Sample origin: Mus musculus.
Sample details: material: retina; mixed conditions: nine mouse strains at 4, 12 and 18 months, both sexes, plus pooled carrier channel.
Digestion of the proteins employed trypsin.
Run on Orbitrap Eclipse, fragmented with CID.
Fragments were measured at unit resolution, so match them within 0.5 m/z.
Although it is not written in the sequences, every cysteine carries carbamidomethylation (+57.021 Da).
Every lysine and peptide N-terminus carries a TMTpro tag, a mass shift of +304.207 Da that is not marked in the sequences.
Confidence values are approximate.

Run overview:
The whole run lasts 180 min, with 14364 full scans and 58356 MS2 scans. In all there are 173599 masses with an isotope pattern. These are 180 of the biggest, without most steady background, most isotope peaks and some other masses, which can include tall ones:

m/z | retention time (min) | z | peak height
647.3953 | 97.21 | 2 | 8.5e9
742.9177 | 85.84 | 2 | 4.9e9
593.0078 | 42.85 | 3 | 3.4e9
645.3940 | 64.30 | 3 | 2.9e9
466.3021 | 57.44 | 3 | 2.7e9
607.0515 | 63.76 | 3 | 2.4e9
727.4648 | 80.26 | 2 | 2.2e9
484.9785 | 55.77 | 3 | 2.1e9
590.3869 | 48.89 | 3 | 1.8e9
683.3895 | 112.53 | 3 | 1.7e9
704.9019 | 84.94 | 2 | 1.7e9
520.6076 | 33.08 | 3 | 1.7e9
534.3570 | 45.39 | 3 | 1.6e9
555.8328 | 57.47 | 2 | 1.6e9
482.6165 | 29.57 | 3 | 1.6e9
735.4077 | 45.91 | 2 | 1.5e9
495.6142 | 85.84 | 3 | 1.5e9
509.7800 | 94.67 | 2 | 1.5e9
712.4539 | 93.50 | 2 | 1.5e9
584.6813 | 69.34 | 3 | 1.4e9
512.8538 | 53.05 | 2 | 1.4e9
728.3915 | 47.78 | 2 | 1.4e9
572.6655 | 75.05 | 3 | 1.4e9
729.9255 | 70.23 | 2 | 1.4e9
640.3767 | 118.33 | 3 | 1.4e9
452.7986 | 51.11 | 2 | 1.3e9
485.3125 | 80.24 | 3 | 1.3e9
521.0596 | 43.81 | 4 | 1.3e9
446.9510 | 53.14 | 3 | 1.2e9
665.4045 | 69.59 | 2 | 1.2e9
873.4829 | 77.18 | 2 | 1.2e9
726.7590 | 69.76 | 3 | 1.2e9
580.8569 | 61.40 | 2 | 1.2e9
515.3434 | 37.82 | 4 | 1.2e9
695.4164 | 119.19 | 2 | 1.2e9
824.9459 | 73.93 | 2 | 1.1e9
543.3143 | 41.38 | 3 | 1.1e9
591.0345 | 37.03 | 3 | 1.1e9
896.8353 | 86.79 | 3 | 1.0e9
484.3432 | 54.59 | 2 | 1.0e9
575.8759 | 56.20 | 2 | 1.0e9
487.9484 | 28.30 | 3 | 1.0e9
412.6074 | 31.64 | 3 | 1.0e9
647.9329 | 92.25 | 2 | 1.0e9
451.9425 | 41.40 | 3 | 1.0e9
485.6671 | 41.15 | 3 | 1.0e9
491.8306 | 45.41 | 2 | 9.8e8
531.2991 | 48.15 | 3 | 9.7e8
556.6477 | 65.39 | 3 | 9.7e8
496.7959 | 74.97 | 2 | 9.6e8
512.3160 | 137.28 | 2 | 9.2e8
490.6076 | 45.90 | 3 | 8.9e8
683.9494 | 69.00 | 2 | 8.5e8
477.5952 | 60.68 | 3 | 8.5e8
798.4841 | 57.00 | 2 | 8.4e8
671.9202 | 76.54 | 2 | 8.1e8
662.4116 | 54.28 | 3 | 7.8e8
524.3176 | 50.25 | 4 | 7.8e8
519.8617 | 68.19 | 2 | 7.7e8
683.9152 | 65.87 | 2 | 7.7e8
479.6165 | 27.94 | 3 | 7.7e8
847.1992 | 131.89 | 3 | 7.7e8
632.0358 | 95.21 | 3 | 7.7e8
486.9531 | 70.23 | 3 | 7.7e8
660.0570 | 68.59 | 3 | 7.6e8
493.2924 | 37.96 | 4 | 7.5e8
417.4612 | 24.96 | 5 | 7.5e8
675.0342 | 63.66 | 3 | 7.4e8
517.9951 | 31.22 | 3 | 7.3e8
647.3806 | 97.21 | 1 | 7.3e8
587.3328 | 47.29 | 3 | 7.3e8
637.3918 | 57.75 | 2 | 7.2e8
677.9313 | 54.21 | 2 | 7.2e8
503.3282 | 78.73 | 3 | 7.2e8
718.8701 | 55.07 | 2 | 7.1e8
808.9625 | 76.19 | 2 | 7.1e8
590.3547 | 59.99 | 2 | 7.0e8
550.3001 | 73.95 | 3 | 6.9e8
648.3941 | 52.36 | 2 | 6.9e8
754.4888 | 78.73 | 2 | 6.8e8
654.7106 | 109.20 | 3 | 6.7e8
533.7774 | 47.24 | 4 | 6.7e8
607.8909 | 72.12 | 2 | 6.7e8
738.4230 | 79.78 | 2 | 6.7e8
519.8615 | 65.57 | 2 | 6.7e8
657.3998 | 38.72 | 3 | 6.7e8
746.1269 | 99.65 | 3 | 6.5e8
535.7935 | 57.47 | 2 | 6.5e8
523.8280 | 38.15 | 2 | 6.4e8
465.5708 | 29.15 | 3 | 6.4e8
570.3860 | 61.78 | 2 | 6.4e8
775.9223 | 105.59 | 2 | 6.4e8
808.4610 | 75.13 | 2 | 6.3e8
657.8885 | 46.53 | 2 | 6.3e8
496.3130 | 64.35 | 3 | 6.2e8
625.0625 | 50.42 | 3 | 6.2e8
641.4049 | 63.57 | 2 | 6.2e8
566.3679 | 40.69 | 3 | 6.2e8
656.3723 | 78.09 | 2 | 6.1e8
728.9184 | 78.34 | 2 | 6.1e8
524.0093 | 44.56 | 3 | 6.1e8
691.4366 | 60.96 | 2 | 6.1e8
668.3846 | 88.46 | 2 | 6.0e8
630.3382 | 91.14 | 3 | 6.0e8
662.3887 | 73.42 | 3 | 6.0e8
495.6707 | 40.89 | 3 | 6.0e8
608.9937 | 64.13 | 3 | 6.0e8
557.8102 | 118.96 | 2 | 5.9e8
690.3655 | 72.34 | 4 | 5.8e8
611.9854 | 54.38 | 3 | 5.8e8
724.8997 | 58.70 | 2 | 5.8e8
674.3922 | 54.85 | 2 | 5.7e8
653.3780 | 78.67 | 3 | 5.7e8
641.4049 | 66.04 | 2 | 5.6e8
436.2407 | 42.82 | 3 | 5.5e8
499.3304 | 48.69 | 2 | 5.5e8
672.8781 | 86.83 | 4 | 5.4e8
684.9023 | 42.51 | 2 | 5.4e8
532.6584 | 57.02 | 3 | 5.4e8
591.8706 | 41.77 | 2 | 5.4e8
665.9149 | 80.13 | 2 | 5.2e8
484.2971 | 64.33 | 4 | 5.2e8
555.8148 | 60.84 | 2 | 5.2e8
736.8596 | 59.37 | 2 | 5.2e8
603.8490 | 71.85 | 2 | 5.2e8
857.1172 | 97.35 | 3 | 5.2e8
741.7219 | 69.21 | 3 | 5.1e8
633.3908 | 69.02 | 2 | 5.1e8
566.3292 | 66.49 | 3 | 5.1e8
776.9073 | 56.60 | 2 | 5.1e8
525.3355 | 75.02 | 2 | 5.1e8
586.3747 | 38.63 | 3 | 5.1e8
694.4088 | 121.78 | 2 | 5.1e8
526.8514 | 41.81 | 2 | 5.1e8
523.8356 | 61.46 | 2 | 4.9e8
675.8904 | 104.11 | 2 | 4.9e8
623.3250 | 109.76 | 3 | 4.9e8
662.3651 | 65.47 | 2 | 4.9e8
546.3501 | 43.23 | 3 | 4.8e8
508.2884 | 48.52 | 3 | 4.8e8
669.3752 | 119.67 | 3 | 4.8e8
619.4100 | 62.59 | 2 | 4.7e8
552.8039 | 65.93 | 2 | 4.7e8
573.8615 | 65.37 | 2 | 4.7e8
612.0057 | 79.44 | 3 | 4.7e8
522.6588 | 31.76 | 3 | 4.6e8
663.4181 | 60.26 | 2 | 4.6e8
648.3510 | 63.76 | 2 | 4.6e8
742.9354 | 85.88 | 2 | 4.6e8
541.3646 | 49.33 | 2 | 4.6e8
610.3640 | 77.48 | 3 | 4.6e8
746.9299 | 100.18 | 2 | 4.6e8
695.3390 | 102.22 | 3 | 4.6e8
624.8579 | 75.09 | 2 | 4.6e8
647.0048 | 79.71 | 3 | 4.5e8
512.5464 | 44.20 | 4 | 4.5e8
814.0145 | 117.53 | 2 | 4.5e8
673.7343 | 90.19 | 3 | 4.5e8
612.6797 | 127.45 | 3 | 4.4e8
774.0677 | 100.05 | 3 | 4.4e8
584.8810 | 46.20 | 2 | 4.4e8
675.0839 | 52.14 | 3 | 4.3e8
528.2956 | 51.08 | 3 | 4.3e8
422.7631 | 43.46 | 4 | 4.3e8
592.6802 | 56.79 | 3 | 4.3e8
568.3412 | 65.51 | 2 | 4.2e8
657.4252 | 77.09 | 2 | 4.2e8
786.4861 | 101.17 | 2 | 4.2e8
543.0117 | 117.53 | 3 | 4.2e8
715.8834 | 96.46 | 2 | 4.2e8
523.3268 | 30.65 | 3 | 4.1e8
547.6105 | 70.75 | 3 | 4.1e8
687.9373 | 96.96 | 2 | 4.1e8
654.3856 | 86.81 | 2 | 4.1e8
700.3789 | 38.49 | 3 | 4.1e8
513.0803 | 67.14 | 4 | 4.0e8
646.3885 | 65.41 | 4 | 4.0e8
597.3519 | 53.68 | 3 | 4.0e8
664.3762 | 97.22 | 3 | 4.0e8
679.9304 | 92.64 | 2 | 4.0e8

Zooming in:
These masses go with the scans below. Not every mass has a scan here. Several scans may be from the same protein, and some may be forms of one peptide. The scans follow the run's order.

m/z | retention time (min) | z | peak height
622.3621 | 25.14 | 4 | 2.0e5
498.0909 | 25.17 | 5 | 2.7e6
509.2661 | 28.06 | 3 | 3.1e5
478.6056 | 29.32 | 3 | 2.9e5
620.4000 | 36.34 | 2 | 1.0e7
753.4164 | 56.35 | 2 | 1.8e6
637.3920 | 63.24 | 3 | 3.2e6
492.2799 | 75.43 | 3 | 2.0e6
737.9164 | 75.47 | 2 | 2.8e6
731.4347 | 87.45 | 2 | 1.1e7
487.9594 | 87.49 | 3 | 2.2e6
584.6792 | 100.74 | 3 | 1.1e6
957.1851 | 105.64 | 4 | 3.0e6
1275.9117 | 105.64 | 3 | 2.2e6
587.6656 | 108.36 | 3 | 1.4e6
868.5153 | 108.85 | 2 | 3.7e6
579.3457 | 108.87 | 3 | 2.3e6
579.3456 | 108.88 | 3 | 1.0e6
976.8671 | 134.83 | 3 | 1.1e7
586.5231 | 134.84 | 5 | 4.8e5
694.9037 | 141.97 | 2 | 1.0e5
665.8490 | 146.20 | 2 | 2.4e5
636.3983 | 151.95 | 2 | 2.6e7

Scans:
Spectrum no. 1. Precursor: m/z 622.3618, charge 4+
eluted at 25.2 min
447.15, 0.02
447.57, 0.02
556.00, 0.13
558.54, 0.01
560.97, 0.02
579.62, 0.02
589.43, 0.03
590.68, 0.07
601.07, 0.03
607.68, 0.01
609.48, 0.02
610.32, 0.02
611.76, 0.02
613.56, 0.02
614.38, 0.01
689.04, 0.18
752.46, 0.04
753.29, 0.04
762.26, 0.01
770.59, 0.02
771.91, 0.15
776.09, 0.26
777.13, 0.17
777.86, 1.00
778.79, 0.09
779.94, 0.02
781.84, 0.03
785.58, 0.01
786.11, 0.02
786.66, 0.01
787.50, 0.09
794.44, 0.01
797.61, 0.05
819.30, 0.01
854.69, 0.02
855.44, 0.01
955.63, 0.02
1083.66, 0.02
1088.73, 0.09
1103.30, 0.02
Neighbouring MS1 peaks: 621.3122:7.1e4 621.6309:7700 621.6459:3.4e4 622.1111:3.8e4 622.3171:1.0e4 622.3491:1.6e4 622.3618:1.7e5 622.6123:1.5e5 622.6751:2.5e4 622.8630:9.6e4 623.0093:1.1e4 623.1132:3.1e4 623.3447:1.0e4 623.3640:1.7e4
Call: KRPAAEDSSSQNKR
Posterior probability: 98%
Source protein: Cyclin-dependent kinase inhibitor 1B (Cdkn1b, P46414)
Matched peaks: 776.09 (b9++); 689.04 (b7++); 771.91 (b13+++); 556.00 (y7++); 797.61 (y12++); 447.57 (b2++); 613.56 (y8++)

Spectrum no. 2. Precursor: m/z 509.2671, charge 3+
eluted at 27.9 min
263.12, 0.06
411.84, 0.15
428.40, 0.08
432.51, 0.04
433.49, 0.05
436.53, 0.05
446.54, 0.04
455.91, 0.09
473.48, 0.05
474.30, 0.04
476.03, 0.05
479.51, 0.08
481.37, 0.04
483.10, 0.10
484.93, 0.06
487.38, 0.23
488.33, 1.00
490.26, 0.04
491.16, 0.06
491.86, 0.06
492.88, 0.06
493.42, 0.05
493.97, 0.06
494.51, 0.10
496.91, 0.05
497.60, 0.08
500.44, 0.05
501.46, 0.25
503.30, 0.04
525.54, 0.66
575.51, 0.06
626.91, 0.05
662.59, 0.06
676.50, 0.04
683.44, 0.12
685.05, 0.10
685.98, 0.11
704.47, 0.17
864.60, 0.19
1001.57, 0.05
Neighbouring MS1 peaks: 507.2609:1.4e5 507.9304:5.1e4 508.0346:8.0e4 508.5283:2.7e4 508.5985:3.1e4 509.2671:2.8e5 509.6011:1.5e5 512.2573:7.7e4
Call: QAAECHPPVGR
Posterior probability: 99%
Source protein: Cohesin subunit SA-2 (Stag2, O35638)
Matched peaks: 525.54 (y5+); 501.46 (b6++); 487.38 (b2-NH3+); 864.60 (b5+); 704.47 (b4+); 411.84 (y7++); 428.40 (y4+); 662.59 (y6+); 575.51 (b3+); 433.49 (b1+); 1001.57 (b6+)

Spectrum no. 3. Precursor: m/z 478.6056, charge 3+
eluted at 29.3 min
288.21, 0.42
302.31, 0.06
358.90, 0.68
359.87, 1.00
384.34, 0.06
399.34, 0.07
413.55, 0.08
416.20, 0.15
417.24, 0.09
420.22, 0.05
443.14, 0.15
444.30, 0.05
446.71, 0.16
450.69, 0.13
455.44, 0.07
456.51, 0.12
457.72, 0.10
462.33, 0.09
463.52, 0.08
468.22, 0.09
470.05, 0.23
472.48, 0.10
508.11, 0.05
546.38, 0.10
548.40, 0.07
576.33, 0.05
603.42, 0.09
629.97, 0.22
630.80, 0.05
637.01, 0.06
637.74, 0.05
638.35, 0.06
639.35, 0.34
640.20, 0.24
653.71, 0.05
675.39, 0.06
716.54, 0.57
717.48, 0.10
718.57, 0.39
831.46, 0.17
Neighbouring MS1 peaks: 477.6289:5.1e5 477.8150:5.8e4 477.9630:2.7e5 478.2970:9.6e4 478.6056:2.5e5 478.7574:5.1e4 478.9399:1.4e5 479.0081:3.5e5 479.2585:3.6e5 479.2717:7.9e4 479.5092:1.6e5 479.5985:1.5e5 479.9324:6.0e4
Call: RSLGLEDPSR
Posterior probability: 75%
Not ruled out: another sequence or form (confidence 25%)
Source protein: DDB1- and CUL4-associated factor 6 (Dcaf6, Q9DC22), if the peptide is right
Matched peaks: 359.87 (b4++); 358.90 (y6++); 716.54 (y6+); 718.57 (b4+); 831.46 (b5+); 416.20 (b5++); 717.48 (y6+ iso1); 603.42 (y5+); 548.40 (b2+); 302.31 (y5++)

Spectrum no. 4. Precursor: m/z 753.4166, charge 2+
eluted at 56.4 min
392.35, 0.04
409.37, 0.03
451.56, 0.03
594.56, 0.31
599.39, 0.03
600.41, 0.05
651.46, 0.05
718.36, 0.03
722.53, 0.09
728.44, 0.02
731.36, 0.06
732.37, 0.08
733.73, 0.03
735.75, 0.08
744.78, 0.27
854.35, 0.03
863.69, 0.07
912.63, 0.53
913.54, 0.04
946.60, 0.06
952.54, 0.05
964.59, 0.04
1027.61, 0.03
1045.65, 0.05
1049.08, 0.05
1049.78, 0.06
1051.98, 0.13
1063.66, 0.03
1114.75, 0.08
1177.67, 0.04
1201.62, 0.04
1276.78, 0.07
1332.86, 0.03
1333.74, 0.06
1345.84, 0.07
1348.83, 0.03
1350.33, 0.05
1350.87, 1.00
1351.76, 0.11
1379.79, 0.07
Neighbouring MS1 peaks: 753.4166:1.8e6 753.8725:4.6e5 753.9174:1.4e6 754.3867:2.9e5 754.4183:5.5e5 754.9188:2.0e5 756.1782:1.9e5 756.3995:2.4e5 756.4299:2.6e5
Call: SSDGVLTVNGPR
Posterior probability: 99%
Source protein: Alpha-crystallin B chain (Cryab, P23927)
Matched peaks: 912.63 (y9+); 594.56 (b3+); 744.78 (precursor-H2O++); 722.53 (a5+); 732.37 (b5-H2O+); 1114.75 (y11+); 863.69 (b6+); 946.60 (b7-H2O+); 1045.65 (b8-H2O+); 651.46 (b4+); 392.35 (b1+); 964.59 (b7+); 913.54 (y9+ iso1); 1177.67 (b9+); 1027.61 (y10+); 1063.66 (b8+); 451.56 (a2+)

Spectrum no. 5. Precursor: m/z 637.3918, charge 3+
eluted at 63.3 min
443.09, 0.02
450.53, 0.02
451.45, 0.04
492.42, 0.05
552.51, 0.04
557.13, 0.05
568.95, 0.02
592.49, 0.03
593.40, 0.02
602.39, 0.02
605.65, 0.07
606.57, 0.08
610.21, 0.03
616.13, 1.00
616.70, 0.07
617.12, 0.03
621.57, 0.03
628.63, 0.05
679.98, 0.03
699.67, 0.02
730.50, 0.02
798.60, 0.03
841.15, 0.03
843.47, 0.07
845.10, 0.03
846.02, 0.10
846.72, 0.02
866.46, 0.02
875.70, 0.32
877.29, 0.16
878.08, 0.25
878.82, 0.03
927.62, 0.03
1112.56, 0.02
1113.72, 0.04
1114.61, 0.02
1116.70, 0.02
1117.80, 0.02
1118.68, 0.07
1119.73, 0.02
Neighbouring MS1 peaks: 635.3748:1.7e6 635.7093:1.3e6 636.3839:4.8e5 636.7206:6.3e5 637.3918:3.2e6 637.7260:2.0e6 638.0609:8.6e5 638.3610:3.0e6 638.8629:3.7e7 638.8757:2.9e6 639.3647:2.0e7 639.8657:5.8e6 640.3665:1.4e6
Call: KFVEVM[+15.9949]TK
Posterior probability: 90%
Source protein: Syntaxin-3 (Stx3, Q64704)
Matched peaks: 606.57 (b5++); 557.13 (b4++); 492.42 (b3++); 451.45 (y1+); 552.51 (y2+); 679.98 (b6++); 927.62 (y5+); 798.60 (y4+); 730.50 (b7++)

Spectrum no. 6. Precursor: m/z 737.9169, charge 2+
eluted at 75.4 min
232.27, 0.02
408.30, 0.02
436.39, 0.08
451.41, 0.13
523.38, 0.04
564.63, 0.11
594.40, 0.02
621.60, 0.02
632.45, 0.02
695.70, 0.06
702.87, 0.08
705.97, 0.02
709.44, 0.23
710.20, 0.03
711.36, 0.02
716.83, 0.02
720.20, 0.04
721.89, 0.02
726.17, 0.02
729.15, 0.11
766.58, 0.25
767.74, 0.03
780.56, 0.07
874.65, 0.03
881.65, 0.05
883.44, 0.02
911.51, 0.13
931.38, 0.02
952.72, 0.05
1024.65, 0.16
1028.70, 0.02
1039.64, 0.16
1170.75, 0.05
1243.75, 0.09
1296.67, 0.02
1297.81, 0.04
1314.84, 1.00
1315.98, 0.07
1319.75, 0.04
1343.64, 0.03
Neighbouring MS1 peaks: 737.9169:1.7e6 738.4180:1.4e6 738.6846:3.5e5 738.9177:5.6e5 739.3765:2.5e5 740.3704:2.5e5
Call: MSADAMLK
Posterior probability: 99%
Source protein: Troponin I, fast skeletal muscle (Tnni2, P13412)
Matched peaks: 766.58 (y4+); 709.44 (b4+); 1039.64 (y7+); 1024.65 (b7+); 451.41 (y1+); 911.51 (b6+); 564.63 (y2+); 729.15 (precursor-H2O++); 436.39 (b1+); 780.56 (b5+); 695.70 (y3+); 881.65 (y5+); 952.72 (y6+); 523.38 (b2+); 767.74 (y4+ iso1); 594.40 (b3+); 408.30 (a1+)

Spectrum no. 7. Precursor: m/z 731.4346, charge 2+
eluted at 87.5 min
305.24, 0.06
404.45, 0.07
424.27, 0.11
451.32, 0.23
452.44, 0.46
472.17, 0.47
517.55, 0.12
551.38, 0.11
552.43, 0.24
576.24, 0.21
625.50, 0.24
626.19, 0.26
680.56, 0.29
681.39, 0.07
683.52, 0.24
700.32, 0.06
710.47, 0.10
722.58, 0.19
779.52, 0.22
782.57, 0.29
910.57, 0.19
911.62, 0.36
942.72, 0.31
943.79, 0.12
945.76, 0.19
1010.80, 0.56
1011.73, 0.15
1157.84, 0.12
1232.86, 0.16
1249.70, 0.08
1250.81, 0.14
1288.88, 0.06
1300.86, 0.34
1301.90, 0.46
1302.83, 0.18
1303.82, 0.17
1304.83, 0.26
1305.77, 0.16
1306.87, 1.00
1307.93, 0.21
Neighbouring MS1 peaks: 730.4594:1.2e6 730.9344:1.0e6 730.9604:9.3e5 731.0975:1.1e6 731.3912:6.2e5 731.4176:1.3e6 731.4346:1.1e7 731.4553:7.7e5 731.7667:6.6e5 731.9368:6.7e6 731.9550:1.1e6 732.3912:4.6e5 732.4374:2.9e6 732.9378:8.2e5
Call: FVEVMTK
Posterior probability: 99%
Source protein: Syntaxin-3 (Stx3, Q64704)
Matched peaks: 1010.80 (y6+); 452.44 (b1+); 911.62 (y5+); 782.57 (y4+); 680.56 (b3+); 552.43 (y2+); 683.52 (y3+); 451.32 (y1+); 779.52 (b4+); 722.58 (precursor-H2O++); 910.57 (b5+); 551.38 (b2+); 424.27 (a1+); 681.39 (b3+ iso1)

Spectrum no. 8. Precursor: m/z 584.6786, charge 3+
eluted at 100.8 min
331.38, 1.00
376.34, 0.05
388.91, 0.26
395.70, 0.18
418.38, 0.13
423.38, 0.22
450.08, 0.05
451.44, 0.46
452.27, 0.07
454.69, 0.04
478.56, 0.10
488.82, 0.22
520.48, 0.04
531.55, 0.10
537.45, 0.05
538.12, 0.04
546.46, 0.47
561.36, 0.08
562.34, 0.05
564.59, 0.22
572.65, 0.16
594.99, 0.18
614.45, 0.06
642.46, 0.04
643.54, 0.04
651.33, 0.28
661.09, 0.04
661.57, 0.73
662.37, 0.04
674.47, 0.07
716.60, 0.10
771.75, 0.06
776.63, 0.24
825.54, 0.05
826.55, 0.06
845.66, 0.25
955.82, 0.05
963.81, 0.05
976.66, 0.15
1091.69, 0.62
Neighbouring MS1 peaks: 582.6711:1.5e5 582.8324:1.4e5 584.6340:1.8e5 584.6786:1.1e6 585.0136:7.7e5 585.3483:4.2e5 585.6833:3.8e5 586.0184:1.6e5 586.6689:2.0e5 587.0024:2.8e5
Call: LLGQEMDPLK
Posterior probability: 99%
Source protein: Kynurenine--oxoglutarate transaminase 1 (Kyat1, Q8BTY1)
Matched peaks: 331.38 (y3++); 661.57 (y3+); 1091.69 (b7+); 546.46 (b7++ or y2-H2O+); 451.44 (y1+); 651.33 (b9++); 388.91 (y4++); 845.66 (b5+); 776.63 (y4+); 564.59 (y2+); 423.38 (b5++); 488.82 (b6++); 594.99 (b8++); 976.66 (b6+); 418.38 (b1+); 531.55 (b2+); 716.60 (b4+); 452.27 (y1+ iso1); 537.45 (b7-H2O++); 643.54 (y3-H2O+); 642.46 (b9-H2O++)

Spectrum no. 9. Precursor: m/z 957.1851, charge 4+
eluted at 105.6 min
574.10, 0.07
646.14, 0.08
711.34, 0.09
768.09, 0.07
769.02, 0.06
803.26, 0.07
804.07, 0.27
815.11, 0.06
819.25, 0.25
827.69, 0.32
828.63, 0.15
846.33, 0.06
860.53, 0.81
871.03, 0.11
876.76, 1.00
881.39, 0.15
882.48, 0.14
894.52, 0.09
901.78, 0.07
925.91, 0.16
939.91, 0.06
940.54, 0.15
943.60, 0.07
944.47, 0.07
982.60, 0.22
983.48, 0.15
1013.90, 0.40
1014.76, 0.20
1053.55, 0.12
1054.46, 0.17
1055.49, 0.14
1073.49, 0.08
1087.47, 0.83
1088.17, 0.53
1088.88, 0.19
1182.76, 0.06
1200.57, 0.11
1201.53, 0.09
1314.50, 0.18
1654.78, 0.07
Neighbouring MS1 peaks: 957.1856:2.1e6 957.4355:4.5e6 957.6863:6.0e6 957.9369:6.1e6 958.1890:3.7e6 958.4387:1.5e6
Call: QTFTGHESDINAICFFPNGNAFATGSDDATCR
Posterior probability: 90%
Source protein: Guanine nucleotide-binding protein G(I)/G(S)/G(T) subunit beta-1 (Gnb1, P62874)
Matched peaks: 1087.47 (b16++); 1013.90 (b15++); 827.69 (y16++); 982.60 (y9+); 1054.46 (y19++); 983.48 (y9+ iso1); 881.39 (y8+); 1053.55 (y10+); 1200.57 (y11+); 1201.53 (y11+ iso1); 711.34 (b10++); 768.09 (b11++); 1182.76 (y11-H2O+); 939.91 (b14++)

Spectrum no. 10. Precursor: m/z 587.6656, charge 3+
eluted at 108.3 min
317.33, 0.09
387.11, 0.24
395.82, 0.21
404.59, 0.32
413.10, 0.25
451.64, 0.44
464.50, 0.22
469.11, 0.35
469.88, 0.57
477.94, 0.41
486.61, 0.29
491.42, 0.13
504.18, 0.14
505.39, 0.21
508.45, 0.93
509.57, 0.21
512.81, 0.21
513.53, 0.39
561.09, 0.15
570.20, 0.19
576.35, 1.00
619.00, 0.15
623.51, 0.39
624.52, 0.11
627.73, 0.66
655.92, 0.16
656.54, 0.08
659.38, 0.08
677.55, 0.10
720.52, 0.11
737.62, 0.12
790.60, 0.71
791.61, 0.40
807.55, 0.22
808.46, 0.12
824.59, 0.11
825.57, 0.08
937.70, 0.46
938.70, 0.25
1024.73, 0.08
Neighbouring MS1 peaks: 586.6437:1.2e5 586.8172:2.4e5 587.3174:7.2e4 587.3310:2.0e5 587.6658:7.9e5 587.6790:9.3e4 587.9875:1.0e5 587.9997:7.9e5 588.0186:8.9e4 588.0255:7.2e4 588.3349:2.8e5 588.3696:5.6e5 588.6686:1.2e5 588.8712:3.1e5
Call: WVSIFSNDGK
Posterior probability: 99%
Source protein: Tripartite motif-containing protein 2 (Trim2, Q9ESN6)
Matched peaks: 508.45 (y2+); 790.60 (b4+); 627.73 (b8++); 937.70 (b5+); 791.61 (b4+ iso1); 623.51 (y3+); 486.61 (y6++); 413.10 (y5++); 938.70 (b5+ iso1); 807.55 (y5-NH3+); 512.81 (b6++); 509.57 (y2+ iso1); 570.20 (b7++); 655.92 (b9++); 561.09 (b7-H2O++); 491.42 (b1+); 737.62 (y4+); 808.46 (y5-NH3+ iso1); 720.52 (y4-NH3+); 624.52 (y3+ iso1); 824.59 (y5+); 677.55 (b3+); 1024.73 (b6+)

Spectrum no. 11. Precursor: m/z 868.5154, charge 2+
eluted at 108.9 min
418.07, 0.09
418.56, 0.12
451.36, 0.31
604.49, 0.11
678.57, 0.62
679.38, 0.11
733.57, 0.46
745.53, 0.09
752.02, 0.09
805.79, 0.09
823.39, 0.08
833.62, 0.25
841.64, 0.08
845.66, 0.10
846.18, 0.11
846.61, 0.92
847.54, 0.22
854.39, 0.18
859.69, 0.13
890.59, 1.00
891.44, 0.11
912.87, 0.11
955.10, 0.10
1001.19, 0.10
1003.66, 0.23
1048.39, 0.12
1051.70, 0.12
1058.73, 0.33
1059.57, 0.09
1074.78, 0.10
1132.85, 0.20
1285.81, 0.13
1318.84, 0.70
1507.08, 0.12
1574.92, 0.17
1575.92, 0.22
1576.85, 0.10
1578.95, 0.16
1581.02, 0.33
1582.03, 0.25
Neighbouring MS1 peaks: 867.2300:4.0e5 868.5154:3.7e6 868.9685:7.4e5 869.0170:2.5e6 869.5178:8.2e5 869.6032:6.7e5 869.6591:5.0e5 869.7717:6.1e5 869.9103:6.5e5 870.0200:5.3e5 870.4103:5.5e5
Call: IWEIPDGGLK
Posterior probability: 99%
Source protein: Coronin-2B (Coro2b, Q8BH44)
Matched peaks: 890.59 (y6+); 846.61 (b4+); 1318.84 (y9+); 678.57 (y4+); 733.57 (b3+); 1058.73 (b6+); 451.36 (y1+); 1003.66 (y7+); 847.54 (b4+ iso1); 1132.85 (y8+); 1285.81 (b9+); 859.69 (precursor-H2O++); 418.56 (b1+); 604.49 (b2+); 891.44 (y6+ iso1); 679.38 (y4+ iso1); 1059.57 (b6+ iso1)

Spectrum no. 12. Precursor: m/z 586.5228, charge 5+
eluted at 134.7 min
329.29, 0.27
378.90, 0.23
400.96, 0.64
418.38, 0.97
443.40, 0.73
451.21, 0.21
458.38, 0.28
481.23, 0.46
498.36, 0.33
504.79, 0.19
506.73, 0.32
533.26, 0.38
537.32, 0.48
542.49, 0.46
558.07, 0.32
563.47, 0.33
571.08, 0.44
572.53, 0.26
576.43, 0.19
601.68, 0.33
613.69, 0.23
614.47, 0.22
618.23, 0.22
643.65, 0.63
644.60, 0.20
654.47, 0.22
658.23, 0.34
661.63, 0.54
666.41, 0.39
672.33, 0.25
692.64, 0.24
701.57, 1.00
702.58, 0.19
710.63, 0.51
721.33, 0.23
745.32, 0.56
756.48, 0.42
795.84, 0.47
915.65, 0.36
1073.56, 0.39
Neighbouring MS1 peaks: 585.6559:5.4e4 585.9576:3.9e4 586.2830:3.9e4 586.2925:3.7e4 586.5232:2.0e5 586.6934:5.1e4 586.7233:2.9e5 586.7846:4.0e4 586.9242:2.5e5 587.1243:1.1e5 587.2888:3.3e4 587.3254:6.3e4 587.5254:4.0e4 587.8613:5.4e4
Call: IPADVDPLTITSSLSSDGVLTVNGPR
Posterior probability: 99%
Source protein: Alpha-crystallin B chain (Cryab, P23927)
Matched peaks: 701.57 (b4+ or y14++); 418.38 (b1+); 443.40 (y4+); 643.65 (y6+); 745.32 (y15++); 795.84 (y16++); 542.49 (y5+); 756.48 (y7+); 915.65 (b6+); 658.23 (y13++); 601.68 (y12++); 558.07 (y11++); 458.38 (b6++); 329.29 (y3+); 692.64 (y14-H2O++); 378.90 (y7++); 721.33 (b11++); 644.60 (y6+ iso1)

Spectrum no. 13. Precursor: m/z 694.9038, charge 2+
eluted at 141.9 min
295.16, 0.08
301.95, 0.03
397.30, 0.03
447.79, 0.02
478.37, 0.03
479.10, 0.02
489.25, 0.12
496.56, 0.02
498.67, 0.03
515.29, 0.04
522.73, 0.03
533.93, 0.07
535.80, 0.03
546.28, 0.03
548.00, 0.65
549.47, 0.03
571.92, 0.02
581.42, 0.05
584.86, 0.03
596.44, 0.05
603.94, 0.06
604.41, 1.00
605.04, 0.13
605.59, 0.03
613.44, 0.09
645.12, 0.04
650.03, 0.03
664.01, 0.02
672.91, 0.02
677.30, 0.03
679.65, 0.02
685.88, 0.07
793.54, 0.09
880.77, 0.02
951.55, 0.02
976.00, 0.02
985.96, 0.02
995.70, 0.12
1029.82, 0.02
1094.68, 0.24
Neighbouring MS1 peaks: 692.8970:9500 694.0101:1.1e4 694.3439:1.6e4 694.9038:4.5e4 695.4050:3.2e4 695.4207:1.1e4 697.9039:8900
Call: LYLVSDVLY
Posterior probability: 99%
Source protein: U2 snRNP-associated SURP motif-containing protein (U2surp, Q6NV83)
Matched peaks: 1094.68 (b7+); 995.70 (b6+); 793.54 (b4+); 295.16 (y2+); 581.42 (b2+); 596.44 (y5+); 677.30 (y6-H2O+)

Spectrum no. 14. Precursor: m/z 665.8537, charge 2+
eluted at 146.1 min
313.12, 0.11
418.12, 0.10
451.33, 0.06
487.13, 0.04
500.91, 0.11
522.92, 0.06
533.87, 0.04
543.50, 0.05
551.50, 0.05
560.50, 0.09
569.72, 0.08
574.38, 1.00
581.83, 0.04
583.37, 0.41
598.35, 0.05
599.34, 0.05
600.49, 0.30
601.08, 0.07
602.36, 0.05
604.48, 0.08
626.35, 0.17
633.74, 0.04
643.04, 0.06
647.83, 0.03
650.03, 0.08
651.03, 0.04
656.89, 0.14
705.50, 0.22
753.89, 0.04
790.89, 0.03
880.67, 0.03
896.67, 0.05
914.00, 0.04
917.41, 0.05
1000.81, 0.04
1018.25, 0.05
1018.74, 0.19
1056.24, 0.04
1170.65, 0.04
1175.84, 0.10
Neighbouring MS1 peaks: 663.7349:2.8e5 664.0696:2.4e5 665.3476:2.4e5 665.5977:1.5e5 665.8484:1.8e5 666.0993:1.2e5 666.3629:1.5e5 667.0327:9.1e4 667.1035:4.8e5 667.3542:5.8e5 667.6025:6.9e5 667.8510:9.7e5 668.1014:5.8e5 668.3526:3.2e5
Call: IWTPDTFF
Posterior probability: 98%
Source protein: Gamma-aminobutyric acid receptor subunit alpha-1 (Gabra1, P62812) (or a close relative)
Matched peaks: 705.50 (b3+); 1018.74 (b6+); 626.35 (y5+); 656.89 (precursor-H2O++); 313.12 (y2+); 418.12 (b1+); 604.48 (b2+); 917.41 (b5+)

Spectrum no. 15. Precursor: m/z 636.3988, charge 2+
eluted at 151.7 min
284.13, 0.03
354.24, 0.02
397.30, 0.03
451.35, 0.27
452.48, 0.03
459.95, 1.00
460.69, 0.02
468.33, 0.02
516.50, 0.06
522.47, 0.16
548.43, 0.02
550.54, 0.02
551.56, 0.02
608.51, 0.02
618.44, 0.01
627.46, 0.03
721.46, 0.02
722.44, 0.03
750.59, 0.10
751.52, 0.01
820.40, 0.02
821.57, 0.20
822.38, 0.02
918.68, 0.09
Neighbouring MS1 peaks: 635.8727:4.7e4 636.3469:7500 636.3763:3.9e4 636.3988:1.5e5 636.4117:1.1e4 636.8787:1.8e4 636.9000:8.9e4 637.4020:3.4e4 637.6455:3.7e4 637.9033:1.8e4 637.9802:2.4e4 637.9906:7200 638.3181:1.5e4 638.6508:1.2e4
Call: no reliable match

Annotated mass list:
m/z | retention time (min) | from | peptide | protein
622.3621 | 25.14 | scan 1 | KRPAAEDSSSQNKR | Cdkn1b
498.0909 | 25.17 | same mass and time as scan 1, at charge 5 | KRPAAEDSSSQNKR | Cdkn1b
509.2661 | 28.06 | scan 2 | QAAECHPPVGR | Stag2
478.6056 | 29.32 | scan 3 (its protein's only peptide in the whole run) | RSLGLEDPSR (uncertain) | Dcaf6, if the peptide is right (rests on one peptide)
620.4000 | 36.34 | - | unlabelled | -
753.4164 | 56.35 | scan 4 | SSDGVLTVNGPR | Cryab
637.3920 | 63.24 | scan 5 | KFVEVM[+15.9949]TK | Stx3
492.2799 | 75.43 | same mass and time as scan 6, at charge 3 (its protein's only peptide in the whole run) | MSADAMLK | Tnni2 (rests on one peptide)
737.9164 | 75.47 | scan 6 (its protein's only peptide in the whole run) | MSADAMLK | Tnni2 (rests on one peptide)
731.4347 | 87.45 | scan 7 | FVEVMTK | Stx3
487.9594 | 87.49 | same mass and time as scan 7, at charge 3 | FVEVMTK | Stx3
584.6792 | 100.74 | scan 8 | LLGQEMDPLK | Kyat1
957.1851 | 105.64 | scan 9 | QTFTGHESDINAICFFPNGNAFATGSDDATCR | Gnb1
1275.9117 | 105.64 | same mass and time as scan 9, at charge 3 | QTFTGHESDINAICFFPNGNAFATGSDDATCR | Gnb1
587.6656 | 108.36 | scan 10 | WVSIFSNDGK | Trim2
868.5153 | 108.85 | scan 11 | IWEIPDGGLK | Coro2b
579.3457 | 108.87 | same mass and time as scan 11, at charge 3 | IWEIPDGGLK | Coro2b
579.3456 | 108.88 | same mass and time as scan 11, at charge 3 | IWEIPDGGLK | Coro2b
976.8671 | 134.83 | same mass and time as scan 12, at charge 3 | IPADVDPLTITSSLSSDGVLTVNGPR | Cryab
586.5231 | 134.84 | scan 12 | IPADVDPLTITSSLSSDGVLTVNGPR | Cryab
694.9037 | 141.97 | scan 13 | LYLVSDVLY | U2surp
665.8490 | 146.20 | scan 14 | IWTPDTFF | Gabra1 (or a close relative)
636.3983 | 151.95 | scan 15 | unlabelled | -

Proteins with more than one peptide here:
- Scans 4 and 12: 2 peptides of Alpha-crystallin B chain (Cryab, P23927). These scans cover residues 124-149 of its 175 residues.
- Scans 5 and 7: 2 peptides of Syntaxin-3 (Stx3, Q64704). These scans cover residues 126-133 of its 289 residues.